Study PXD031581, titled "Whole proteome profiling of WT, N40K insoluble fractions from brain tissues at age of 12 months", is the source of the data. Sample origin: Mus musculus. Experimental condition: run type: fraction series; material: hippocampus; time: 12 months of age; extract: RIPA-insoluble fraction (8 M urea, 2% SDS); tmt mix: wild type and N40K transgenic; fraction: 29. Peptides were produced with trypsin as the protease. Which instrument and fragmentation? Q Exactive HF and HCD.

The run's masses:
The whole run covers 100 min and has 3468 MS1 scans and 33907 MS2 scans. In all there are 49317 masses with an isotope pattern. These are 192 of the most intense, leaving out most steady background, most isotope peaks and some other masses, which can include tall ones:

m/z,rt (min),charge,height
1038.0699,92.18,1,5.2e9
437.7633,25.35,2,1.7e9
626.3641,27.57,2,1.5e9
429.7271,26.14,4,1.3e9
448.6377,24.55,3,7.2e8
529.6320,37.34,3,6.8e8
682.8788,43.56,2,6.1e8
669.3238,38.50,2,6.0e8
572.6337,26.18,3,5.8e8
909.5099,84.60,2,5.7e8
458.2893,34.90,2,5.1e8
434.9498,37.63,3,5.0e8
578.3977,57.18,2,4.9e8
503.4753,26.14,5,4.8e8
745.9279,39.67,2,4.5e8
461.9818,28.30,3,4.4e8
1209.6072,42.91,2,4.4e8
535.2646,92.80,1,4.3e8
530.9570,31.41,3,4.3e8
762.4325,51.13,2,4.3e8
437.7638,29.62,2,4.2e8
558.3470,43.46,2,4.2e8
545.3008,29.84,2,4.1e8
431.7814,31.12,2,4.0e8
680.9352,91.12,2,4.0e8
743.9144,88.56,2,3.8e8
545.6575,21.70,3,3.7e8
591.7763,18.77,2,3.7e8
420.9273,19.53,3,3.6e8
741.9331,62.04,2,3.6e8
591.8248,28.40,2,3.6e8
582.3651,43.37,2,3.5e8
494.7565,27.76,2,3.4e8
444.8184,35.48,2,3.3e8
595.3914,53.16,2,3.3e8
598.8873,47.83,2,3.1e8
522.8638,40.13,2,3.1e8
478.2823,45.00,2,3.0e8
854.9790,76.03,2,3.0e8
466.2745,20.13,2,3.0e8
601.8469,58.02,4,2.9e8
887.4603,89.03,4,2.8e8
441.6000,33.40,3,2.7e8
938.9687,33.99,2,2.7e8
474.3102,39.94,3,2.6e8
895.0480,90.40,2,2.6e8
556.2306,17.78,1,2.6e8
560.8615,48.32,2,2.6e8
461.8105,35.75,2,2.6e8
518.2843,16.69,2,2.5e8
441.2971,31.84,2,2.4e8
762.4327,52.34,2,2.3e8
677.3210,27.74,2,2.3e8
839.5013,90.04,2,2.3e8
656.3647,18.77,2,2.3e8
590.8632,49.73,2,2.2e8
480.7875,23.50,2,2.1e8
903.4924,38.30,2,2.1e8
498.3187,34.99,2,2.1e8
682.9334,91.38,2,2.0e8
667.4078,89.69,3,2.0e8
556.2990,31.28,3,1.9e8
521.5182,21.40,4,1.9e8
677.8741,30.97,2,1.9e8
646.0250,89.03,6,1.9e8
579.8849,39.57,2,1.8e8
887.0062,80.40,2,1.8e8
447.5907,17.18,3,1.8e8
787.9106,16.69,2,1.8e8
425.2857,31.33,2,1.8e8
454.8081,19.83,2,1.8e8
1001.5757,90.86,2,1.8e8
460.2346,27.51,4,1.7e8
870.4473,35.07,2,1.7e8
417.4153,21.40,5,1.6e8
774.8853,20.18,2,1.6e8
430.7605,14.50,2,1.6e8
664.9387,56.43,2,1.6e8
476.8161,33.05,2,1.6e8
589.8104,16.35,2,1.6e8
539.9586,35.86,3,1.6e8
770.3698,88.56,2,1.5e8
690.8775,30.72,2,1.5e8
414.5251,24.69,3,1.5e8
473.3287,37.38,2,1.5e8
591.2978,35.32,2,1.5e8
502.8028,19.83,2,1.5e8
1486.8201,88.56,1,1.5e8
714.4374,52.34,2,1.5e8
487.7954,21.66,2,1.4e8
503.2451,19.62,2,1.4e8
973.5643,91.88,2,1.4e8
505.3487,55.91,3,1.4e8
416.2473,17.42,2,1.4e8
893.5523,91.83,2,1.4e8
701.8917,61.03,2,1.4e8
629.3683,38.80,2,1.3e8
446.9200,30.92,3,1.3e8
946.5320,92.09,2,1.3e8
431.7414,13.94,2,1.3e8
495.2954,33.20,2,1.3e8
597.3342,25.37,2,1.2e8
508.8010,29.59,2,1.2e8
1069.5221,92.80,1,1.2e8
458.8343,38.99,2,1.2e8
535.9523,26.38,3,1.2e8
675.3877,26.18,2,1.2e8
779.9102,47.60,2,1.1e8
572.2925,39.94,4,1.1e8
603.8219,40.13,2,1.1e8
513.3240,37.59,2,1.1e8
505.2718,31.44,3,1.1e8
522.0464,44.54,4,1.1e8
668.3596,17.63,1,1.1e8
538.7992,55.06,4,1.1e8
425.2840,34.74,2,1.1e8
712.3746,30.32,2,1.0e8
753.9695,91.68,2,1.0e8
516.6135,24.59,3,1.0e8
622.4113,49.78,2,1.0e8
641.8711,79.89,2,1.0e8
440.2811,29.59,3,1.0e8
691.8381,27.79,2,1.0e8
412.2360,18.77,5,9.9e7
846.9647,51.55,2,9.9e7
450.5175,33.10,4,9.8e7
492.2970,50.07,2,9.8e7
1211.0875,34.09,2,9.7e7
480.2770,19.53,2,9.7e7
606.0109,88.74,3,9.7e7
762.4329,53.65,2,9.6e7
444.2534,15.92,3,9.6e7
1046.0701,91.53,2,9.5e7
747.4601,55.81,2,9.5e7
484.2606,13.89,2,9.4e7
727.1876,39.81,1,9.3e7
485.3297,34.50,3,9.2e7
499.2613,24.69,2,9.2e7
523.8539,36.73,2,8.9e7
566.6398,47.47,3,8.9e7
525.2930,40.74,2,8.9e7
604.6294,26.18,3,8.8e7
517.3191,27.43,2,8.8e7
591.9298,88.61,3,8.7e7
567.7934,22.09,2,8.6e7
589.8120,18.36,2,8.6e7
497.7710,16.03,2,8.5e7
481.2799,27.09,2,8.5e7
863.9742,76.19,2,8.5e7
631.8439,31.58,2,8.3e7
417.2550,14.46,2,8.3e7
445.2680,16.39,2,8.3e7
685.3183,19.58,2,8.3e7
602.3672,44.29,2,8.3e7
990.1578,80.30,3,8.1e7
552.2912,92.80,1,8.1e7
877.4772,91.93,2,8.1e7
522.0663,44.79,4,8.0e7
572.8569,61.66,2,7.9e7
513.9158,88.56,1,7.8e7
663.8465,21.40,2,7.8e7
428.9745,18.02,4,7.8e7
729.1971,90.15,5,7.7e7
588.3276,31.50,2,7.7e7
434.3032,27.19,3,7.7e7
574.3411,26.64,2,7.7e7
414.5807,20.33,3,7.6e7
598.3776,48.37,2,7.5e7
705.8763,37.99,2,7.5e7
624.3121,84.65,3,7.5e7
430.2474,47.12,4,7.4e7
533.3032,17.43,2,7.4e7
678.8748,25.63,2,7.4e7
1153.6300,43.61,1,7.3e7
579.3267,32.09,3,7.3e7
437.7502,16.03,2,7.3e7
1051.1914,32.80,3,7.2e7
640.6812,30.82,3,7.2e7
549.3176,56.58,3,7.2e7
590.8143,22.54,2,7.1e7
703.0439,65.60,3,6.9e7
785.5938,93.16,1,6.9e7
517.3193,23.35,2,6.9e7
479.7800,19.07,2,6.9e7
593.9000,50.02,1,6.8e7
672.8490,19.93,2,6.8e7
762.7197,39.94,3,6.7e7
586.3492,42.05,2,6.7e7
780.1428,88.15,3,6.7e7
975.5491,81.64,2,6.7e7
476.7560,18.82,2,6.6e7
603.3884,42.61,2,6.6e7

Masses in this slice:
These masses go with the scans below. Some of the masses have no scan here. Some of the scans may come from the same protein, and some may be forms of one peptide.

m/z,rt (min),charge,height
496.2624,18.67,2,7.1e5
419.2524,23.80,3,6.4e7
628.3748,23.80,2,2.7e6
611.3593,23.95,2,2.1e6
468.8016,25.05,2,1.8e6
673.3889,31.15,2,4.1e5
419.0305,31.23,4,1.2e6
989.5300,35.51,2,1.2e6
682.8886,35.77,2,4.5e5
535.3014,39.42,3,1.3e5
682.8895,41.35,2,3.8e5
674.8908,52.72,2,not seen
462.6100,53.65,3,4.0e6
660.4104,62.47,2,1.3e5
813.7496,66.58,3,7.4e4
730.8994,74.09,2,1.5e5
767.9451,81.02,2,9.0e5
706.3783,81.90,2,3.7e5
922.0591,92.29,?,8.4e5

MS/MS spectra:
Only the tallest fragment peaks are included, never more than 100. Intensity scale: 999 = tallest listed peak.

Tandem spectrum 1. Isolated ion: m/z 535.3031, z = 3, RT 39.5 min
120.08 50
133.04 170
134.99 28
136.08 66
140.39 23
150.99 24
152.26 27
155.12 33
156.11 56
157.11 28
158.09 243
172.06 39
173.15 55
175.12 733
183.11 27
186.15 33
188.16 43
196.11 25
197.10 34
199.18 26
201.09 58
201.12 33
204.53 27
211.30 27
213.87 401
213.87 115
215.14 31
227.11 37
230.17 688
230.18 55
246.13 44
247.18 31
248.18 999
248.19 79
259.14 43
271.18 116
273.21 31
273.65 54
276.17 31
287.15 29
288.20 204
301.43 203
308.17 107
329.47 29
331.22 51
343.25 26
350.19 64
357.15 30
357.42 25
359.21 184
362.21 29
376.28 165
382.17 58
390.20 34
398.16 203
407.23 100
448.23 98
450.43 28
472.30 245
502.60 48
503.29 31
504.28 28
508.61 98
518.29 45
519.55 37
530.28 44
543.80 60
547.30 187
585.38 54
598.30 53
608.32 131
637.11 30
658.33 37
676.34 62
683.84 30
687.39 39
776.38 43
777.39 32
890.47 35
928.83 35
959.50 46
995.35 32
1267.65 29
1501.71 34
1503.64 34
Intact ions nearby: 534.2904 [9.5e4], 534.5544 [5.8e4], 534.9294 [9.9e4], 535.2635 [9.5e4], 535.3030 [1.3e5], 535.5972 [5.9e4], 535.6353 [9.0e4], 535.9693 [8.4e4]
Call: [+229.1629]-ELLSREEELTR, high
Peak annotations: y1-H2O = 157.11 | y1-NH3 = 158.09 | y1 = 175.12 | whole tag = 230.17 | y2-NH3 = 259.14 | y2 = 276.17 | a1 = 331.22 | b1 = 359.21 | b2 = 472.30 | y4 = 518.29 | b7²⁺ = 543.80 | b3 = 585.38 | b8²⁺ = 608.32 | y6 = 776.38

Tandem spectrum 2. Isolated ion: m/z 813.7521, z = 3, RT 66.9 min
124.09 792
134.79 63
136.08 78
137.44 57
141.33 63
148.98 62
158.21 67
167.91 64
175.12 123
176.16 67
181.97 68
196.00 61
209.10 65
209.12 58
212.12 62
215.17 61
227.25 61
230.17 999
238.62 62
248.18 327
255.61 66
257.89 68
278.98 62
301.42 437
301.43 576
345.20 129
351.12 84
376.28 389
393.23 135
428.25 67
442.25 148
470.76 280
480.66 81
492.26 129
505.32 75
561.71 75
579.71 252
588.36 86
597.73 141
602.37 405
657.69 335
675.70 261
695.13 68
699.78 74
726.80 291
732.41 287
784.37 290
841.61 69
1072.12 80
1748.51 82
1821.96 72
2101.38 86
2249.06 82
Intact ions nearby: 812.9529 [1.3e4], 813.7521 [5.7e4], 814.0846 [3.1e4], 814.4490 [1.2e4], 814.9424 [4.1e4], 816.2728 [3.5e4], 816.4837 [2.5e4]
Call: none found

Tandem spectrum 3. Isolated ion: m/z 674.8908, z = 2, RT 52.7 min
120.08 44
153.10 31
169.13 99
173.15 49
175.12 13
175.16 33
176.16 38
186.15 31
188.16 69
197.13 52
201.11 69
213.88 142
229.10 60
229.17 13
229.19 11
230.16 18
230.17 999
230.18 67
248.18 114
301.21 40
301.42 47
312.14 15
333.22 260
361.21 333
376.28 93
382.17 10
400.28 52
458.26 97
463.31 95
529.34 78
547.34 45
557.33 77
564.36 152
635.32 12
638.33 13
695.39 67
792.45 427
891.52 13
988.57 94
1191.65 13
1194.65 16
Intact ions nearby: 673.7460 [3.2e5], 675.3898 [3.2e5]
Call: [+229.1629]-MPVPMTSK[+229.1629], very high
Peak annotations: int. PV-CO = 169.13 | int. PV = 197.13 | int. PM-CO = 201.11 | int. PM = 229.10 | whole tag = 230.17 | a1 = 333.22 | b1 = 361.21 | y1 = 376.28 | b2 = 458.26 | y2 = 463.31 | a3 = 529.34 | b3 = 557.33 | y3 = 564.36 | y4 = 695.39 | y5 = 792.45 | y6 = 891.52 | y7 = 988.57

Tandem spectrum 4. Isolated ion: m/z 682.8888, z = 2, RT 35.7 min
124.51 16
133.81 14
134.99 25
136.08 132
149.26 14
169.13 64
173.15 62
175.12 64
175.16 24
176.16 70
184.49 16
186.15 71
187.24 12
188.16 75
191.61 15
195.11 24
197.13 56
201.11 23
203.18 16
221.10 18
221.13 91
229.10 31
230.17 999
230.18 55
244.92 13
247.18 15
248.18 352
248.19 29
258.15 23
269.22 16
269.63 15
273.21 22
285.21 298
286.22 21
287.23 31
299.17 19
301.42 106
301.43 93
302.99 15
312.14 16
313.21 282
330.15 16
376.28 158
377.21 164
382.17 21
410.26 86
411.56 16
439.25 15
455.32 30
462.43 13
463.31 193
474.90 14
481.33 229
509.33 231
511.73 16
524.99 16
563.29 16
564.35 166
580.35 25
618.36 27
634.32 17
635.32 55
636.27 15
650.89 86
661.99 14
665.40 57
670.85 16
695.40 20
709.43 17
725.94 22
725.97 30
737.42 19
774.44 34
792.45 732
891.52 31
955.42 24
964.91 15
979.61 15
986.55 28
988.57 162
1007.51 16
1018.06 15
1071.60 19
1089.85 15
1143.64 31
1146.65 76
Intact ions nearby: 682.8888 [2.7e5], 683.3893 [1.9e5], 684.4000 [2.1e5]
Relative to scan 3, this peptide measures about 16.00 Da heavier. Recurring here: scan 3's y1, y2, y3, y4, y5, y6 and y7. Moved by the same mass: that scan's b1 to 377.21.
Call: [+229.1629]-M[+15.9949]PVPMTSK[+229.1629], very high
Peak annotations: whole tag = 230.17 | int. PMT-H2O = 312.14 | int. PMT = 330.15 | y1 = 376.28 | b1 = 377.21 | b2-CH4SO = 410.26 | y2 = 463.31 | b3-CH4SO = 509.33 | y3 = 564.35 | precursor-CH4SO²⁺ = 650.89 | y4 = 695.40 | b5-CH4SO = 737.42 | y5-H2O = 774.44 | y5 = 792.45 | y6 = 891.52 | y7 = 988.57

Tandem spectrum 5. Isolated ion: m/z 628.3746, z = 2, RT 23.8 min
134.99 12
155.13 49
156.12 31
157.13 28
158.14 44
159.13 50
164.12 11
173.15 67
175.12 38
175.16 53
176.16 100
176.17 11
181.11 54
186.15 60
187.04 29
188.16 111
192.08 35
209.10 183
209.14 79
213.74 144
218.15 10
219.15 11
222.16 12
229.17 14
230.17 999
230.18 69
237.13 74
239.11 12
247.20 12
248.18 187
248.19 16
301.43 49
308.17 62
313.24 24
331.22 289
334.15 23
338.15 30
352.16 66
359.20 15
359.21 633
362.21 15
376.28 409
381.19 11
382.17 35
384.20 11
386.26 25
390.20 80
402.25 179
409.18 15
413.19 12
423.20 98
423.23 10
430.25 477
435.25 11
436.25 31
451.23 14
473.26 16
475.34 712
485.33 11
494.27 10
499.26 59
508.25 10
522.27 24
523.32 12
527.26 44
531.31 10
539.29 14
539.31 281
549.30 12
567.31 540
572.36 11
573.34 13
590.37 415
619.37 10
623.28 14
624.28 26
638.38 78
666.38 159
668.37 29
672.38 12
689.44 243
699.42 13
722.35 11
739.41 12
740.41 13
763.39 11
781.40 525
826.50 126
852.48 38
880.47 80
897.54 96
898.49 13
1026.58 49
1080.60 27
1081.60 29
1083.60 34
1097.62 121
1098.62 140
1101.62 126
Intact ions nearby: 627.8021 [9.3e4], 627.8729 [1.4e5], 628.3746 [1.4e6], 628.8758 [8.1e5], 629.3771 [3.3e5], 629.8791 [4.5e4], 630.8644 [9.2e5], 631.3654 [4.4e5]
Call: [+229.1629]-EAHVDVK[+229.1629], very high
Peak annotations: int. AH-CO = 181.11 | int. AH = 209.10 | int. HV-CO = 209.14 | whole tag = 230.17 | int. HV = 237.13 | int. AHV = 308.17 | a1 = 331.22 | int. HVD = 352.16 | b1 = 359.21 | y1 = 376.28 | a2 = 402.25 | int. AHVD = 423.20 | b2 = 430.25 | int. HVDV = 451.23 | y2 = 475.34 | a3 = 539.31 | b3-H2O = 549.30 | b3 = 567.31 | y3-H2O = 572.36 | y3-NH3 = 573.34 | y3 = 590.37 | precursor-H2O²⁺ = 619.37 | a4 = 638.38 | b4 = 666.38 | y4 = 689.44 | b5-H2O = 763.39 | b5 = 781.40 | y5 = 826.50 | a6 = 852.48 | b6 = 880.47 | y6 = 897.54

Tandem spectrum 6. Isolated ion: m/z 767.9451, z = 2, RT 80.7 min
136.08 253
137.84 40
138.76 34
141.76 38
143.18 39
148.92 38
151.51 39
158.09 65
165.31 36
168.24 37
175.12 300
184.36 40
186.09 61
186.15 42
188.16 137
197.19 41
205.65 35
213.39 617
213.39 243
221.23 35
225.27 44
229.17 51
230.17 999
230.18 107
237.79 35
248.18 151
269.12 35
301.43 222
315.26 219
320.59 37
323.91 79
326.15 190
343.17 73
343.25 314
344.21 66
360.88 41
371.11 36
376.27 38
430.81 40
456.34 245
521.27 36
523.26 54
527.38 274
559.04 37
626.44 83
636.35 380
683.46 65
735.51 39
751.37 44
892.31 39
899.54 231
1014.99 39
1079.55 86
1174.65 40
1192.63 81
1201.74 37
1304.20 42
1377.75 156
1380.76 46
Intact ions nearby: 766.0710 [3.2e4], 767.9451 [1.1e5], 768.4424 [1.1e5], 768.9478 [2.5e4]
Call: [+229.1629]-LLAVGTDLYGQR, very high
Peak annotations: Imm-Y = 136.08 | y1-NH3 = 158.09 | y1 = 175.12 | whole tag = 230.17 | a1 = 315.26 | y3-NH3 = 343.17 | b1 = 343.25 | b2 = 456.34 | y4 = 523.26 | b3 = 527.38 | b4 = 626.44 | y5 = 636.35 | b5 = 683.46 | y6 = 751.37 | b7 = 899.54 | y10 = 1079.55 | y11 = 1192.63

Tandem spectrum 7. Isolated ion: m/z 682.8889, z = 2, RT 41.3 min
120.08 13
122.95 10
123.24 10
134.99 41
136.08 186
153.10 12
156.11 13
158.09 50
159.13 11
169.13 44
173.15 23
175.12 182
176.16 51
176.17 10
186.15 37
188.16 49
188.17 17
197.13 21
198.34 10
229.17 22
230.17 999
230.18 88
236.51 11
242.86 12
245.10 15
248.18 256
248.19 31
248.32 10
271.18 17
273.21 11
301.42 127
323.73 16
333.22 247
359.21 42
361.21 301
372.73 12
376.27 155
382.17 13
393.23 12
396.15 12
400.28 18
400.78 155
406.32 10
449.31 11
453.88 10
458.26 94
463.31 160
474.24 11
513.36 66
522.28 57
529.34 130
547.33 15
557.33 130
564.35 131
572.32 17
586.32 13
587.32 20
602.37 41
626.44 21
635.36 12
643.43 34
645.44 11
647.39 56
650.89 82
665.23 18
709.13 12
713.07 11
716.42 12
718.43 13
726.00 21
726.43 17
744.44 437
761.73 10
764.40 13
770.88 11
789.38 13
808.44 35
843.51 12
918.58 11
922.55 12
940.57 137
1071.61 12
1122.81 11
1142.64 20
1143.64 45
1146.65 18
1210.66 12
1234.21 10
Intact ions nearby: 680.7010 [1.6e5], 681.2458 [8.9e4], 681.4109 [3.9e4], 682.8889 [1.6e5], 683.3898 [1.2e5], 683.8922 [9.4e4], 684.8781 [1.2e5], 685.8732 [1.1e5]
The same precursor as scan 4, but 6 min later. A modification may sit on another residue here, which would move the fragments between the two sites. The peaks in common include scan 4's y1, y2 and y3.
Call: [+229.1629]-MPVPM[+15.9949]TSK[+229.1629], very high
Peak annotations: whole tag = 230.17 | a1 = 333.22 | b1 = 361.21 | y1 = 376.27 | b2 = 458.26 | y2 = 463.31 | a3 = 529.34 | y3-NH3 = 547.33 | b3 = 557.33 | y3 = 564.35 | y4-CH4SO = 647.39 | precursor-CH4SO²⁺ = 650.89 | y5-CH4SO = 744.44 | y5 = 808.44 | y6-CH4SO = 843.51 | y7-CH4SO = 940.57

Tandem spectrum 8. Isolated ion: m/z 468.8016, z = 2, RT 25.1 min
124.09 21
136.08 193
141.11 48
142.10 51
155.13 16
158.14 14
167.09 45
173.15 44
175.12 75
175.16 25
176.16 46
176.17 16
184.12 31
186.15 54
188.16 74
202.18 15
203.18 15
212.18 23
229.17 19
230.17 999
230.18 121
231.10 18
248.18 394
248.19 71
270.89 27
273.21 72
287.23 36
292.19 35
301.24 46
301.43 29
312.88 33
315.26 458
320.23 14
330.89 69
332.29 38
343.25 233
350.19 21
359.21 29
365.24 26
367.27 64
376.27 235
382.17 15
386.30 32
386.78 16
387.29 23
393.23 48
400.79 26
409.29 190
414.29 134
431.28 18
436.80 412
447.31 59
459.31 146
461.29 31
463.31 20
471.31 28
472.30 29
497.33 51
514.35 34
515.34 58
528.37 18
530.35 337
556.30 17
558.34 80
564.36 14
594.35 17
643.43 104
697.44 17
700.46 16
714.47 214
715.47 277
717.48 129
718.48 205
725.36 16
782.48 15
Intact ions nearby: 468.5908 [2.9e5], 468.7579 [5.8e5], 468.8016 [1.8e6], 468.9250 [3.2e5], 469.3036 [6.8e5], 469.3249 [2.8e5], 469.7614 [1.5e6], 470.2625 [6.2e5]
Call: no peptide assigned

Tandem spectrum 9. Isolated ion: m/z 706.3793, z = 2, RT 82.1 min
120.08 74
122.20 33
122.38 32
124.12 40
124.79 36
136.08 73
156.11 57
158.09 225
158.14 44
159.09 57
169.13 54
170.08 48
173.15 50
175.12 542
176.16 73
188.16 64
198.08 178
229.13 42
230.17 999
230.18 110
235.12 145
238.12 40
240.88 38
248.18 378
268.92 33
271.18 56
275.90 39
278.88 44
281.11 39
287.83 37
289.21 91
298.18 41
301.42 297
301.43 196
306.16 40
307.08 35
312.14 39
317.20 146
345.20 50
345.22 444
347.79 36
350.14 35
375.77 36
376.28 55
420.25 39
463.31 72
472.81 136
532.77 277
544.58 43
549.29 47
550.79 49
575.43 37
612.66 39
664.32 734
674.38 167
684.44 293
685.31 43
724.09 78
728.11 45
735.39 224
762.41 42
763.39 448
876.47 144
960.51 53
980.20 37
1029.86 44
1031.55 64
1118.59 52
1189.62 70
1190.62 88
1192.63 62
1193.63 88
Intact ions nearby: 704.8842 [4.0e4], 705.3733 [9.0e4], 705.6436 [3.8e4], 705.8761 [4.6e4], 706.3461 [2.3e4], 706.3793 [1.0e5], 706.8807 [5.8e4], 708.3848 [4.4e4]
Call: [+229.1629]-SMTDVLTM[+15.9949]LR, very high
Peak annotations: y1-NH3 = 158.09 | y1 = 175.12 | whole tag = 230.17 | y2-NH3 = 271.18 | a1 = 289.21 | b1 = 317.20 | a2 = 420.25 | b3 = 549.29 | b4 = 664.32 | precursor-CH4SO²⁺ = 674.38 | y6-CH4SO = 684.44 | a5 = 735.39 | b5 = 763.39 | b6 = 876.47 | y9-CH4SO = 1031.55

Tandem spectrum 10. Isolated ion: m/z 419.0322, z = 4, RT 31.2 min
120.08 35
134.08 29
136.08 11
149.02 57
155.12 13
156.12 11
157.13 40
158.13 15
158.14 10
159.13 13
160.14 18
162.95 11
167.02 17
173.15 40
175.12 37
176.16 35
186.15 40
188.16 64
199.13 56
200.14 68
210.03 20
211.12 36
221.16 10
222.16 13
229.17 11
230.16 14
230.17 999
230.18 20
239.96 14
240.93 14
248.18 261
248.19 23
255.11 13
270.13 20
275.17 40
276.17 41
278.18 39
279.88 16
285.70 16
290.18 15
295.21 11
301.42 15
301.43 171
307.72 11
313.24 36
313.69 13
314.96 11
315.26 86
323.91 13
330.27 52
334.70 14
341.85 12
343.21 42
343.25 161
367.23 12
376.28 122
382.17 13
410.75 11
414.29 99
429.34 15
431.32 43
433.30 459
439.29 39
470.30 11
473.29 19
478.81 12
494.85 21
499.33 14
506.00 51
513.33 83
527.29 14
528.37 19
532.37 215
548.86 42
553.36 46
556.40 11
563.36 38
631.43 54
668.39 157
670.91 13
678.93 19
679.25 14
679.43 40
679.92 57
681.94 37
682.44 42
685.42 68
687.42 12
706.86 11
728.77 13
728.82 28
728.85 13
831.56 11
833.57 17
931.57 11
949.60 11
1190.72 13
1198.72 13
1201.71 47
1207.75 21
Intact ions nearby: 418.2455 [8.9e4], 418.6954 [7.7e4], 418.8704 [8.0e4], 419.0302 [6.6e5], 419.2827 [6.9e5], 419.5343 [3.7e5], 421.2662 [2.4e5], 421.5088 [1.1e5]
Call: [+229.1629]-IARDK[+229.1629]VVGK[+229.1629], very high
Peak annotations: whole tag = 230.17 | b3²⁺ = 285.70 | a1 = 315.26 | b4-NH3²⁺ = 334.70 | b4²⁺ = 343.21 | b1 = 343.25 | y1 = 376.28 | b2 = 414.29 | y2 = 433.30 | y5²⁺ = 494.85 | b5-NH3²⁺ = 513.33 | y3 = 532.37 | b3-NH3 = 553.36 | int. K[+229.1629]VV = 556.40 | y4 = 631.43 | b4-NH3 = 668.39 | b4 = 685.42

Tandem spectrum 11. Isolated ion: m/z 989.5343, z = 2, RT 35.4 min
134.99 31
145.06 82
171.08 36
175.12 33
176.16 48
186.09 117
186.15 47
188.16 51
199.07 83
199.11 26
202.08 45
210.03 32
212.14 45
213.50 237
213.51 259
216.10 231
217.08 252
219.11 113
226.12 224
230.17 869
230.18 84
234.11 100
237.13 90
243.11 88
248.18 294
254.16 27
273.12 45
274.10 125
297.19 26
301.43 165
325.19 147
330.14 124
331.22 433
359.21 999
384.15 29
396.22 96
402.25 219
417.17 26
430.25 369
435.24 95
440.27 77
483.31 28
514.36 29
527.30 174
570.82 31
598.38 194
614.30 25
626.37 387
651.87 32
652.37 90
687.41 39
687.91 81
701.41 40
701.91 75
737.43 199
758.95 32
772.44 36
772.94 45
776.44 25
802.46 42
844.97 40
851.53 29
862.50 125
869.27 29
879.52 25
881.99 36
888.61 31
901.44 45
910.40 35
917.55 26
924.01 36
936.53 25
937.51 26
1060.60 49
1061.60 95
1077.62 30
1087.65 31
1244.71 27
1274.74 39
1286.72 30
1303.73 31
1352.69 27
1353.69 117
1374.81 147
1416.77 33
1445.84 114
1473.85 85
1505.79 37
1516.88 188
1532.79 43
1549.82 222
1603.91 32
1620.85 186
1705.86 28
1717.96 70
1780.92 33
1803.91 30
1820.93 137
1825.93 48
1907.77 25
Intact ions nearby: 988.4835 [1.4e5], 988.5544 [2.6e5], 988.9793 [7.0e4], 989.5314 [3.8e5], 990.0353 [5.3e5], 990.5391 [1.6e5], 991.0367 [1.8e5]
Call: [+229.1629]-EAPVPRPTPQVAASGGQS, high
Peak annotations: int. SGG = 202.08 | y2-H2O = 216.10 | y2-NH3 = 217.08 | whole tag = 230.17 | y2 = 234.11 | int. GGQ = 243.11 | y3-H2O = 273.12 | y3-NH3 = 274.10 | int. PQV = 325.19 | y4-H2O = 330.14 | a1 = 331.22 | b1 = 359.21 | int. PQVA = 396.22 | a2 = 402.25 | y5-H2O = 417.17 | b2 = 430.25 | b3 = 527.30 | a4 = 598.38 | b4 = 626.37 | b10²⁺ = 651.87 | b13²⁺ = 772.44 | b13²⁺+i = 772.94 | a6 = 851.53 | b6-NH3 = 862.50 | b6 = 879.52 | y10 = 901.44 | b8-NH3 = 1060.60 | b8 = 1077.62 | y14 = 1352.69

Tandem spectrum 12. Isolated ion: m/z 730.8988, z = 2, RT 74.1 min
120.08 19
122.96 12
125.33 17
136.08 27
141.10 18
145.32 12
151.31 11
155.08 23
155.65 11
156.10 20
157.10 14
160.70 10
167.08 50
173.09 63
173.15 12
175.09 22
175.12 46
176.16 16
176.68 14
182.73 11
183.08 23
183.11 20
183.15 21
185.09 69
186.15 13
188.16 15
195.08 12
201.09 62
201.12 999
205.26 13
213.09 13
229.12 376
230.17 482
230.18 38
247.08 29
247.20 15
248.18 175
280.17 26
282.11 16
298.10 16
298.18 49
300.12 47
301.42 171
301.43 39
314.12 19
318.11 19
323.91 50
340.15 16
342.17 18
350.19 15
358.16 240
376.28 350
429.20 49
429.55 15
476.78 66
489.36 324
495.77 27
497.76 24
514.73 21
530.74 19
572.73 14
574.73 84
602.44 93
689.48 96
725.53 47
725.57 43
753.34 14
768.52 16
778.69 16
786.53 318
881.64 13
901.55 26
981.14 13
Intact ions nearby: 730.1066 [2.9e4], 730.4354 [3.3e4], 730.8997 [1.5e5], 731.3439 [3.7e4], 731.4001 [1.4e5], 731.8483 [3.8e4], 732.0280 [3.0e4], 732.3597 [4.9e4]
Call: DIEAMDPSILK[+229.1629], very high
Peak annotations: int. PS-CO = 157.10 | int. PS-H2O = 167.08 | int. EA-CO = 173.09 | int. EA-H2O = 183.08 | int. PS = 185.09 | int. EA = 201.09 | a2 = 201.12 | int. DP = 213.09 | b2 = 229.12 | whole tag = 230.17 | int. MD = 247.08 | int. PSI-H2O = 280.17 | int. DPS-H2O = 282.11 | int. PSI = 298.18 | int. DPS = 300.12 | int. AMD = 318.11 | b3-H2O = 340.15 | b3 = 358.16 | y1 = 376.28 | b4 = 429.20 | y2 = 489.36 | y3 = 602.44 | y4 = 689.48 | y5-H2O = 768.52 | y5 = 786.53 | y6 = 901.55

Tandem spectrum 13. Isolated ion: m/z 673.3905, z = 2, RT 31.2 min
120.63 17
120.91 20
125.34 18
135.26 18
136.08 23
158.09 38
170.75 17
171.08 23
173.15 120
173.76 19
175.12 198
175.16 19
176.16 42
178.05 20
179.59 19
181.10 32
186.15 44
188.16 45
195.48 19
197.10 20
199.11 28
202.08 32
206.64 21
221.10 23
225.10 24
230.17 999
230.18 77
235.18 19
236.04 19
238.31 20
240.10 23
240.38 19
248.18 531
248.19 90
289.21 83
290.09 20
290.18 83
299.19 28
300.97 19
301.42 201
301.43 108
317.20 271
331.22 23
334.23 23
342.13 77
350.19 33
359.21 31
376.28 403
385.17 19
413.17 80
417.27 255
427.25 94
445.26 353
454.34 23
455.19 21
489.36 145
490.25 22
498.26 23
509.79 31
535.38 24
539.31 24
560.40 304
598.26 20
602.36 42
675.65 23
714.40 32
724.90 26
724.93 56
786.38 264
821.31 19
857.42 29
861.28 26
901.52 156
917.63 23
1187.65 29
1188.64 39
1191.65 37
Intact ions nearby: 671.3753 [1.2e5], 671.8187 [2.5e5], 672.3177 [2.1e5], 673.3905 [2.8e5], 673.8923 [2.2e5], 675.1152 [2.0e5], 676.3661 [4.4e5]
Call: [+229.1629]-SQPEDALK[+229.1629], high
Peak annotations: whole tag = 230.17 | a1 = 289.21 | b1 = 317.20 | int. PED = 342.13 | y1 = 376.28 | int. PEDA = 413.17 | a2 = 417.27 | b2-H2O = 427.25 | b2 = 445.26 | y2 = 489.36 | y3 = 560.40 | b5 = 786.38 | b6 = 857.42 | y6 = 901.52

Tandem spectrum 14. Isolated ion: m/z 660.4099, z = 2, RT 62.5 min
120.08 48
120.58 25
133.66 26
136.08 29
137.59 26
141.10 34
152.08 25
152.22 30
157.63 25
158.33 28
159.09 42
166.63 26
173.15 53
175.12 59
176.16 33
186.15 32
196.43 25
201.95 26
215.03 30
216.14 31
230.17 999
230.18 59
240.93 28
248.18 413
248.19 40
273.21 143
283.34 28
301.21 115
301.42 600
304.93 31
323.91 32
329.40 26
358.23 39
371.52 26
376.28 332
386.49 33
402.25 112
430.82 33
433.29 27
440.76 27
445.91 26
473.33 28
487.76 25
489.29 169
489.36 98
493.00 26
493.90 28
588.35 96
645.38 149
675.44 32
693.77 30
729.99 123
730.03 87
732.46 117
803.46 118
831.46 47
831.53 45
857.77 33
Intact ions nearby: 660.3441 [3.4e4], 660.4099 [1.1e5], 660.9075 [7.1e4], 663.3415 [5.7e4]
Call: [+229.1629]-ATSVGWLK[+229.1629], very high
Peak annotations: Imm-W = 159.09 | whole tag = 230.17 | a1 = 273.21 | b1 = 301.21 | y1 = 376.28 | b2 = 402.25 | b3 = 489.29 | y2 = 489.36 | b4 = 588.35 | b5 = 645.38 | y3 = 675.44 | y4 = 732.46 | a6 = 803.46 | b6 = 831.46 | y5 = 831.53

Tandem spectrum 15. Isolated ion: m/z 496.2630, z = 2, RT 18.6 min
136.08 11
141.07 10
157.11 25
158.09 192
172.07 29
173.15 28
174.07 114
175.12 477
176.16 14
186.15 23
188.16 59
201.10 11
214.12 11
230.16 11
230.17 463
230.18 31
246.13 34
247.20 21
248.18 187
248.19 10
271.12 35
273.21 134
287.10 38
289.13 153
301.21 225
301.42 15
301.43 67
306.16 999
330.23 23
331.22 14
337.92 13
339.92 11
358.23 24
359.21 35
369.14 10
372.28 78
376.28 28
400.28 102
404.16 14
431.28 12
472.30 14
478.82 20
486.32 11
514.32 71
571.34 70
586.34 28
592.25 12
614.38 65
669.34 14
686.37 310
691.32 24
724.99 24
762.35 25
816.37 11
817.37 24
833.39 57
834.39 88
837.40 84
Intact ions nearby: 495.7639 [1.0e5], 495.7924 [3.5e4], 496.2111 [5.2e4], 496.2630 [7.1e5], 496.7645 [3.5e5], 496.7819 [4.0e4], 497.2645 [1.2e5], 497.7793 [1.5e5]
Call: [+229.1629]-AVNGDMR, very high
Peak annotations: y1-H2O = 157.11 | y1-NH3 = 158.09 | int. NG = 172.07 | y1 = 175.12 | int. VN = 214.12 | whole tag = 230.17 | a1 = 273.21 | int. NGD = 287.10 | y2-NH3 = 289.13 | b1 = 301.21 | y2 = 306.16 | a2 = 372.28 | b2 = 400.28 | y3-NH3 = 404.16 | a3 = 486.32 | b3 = 514.32 | b4 = 571.34 | y5 = 592.25 | b5-NH3 = 669.34 | b5 = 686.37 | y6 = 691.32

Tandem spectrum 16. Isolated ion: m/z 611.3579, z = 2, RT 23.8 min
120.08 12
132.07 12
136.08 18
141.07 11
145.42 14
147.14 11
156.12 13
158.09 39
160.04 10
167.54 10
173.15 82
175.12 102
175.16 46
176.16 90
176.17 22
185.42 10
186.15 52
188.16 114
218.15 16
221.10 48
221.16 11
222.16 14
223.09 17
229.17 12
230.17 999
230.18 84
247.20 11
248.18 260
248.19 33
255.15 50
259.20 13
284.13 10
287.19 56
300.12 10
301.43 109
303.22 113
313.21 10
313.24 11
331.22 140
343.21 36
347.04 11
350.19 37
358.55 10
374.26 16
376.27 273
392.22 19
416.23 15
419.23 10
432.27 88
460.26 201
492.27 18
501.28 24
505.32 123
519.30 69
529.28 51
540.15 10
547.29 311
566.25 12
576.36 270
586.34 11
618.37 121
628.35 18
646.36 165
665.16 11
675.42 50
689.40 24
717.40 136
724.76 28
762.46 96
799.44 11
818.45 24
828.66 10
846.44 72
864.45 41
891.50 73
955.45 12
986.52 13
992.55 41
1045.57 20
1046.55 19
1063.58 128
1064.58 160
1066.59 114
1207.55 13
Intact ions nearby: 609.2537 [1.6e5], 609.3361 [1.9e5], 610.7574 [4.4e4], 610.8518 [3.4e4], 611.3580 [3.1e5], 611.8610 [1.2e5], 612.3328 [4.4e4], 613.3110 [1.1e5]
Call: [+229.1629]-TESVAEK[+229.1629], very high
Peak annotations: whole tag = 230.17 | a1 = 303.22 | b1 = 331.22 | y1 = 376.27 | a2 = 432.27 | b2 = 460.26 | y2 = 505.32 | a3 = 519.30 | b3-H2O = 529.28 | b3 = 547.29 | y3 = 576.36 | a4 = 618.37 | b4-H2O = 628.35 | b4 = 646.36 | y4 = 675.42 | a5 = 689.40 | b5 = 717.40 | y5 = 762.46 | a6 = 818.45 | b6 = 846.44 | y6 = 891.50

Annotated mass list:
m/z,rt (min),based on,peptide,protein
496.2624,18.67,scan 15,[+229.1629]-AVNGDMR,Skt
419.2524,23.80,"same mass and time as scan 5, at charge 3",[+229.1629]-EAHVDVK[+229.1629],Rps3a (or a close relative)
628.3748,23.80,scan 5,[+229.1629]-EAHVDVK[+229.1629],Rps3a (or a close relative)
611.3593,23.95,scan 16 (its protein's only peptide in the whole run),[+229.1629]-TESVAEK[+229.1629],Plxna1 (or a close relative) (rests on one peptide)
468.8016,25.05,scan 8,unassigned,-
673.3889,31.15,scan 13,[+229.1629]-SQPEDALK[+229.1629],Skt
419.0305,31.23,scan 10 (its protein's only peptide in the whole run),[+229.1629]-IARDK[+229.1629]VVGK[+229.1629],Capzb (rests on one peptide)
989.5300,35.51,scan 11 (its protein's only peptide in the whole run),[+229.1629]-EAPVPRPTPQVAASGGQS,Ppp2r5b (rests on one peptide)
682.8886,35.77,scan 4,[+229.1629]-M[+15.9949]PVPMTSK[+229.1629],Skt
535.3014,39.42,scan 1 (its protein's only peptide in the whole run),[+229.1629]-ELLSREEELTR,Map3k11 (rests on one peptide)
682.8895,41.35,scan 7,[+229.1629]-MPVPM[+15.9949]TSK[+229.1629],Skt
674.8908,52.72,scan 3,[+229.1629]-MPVPMTSK[+229.1629],Skt
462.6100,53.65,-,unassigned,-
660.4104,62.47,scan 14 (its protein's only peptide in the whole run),[+229.1629]-ATSVGWLK[+229.1629],Chdh (rests on one peptide)
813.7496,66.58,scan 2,unassigned,-
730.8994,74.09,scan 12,DIEAMDPSILK[+229.1629],Nsf
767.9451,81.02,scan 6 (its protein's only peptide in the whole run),[+229.1629]-LLAVGTDLYGQR,Gfod1 (rests on one peptide)
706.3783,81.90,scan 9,[+229.1629]-SMTDVLTM[+15.9949]LR,Skt
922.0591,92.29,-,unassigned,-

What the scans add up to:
- Scans 3, 4, 7, 9, 13 and 15: 4 peptides of Sickle tail protein (Skt, A2AQ25). These scans cover residues 276-282, 809-818, 1630-1637 and 1750-1757 of its 1946 residues.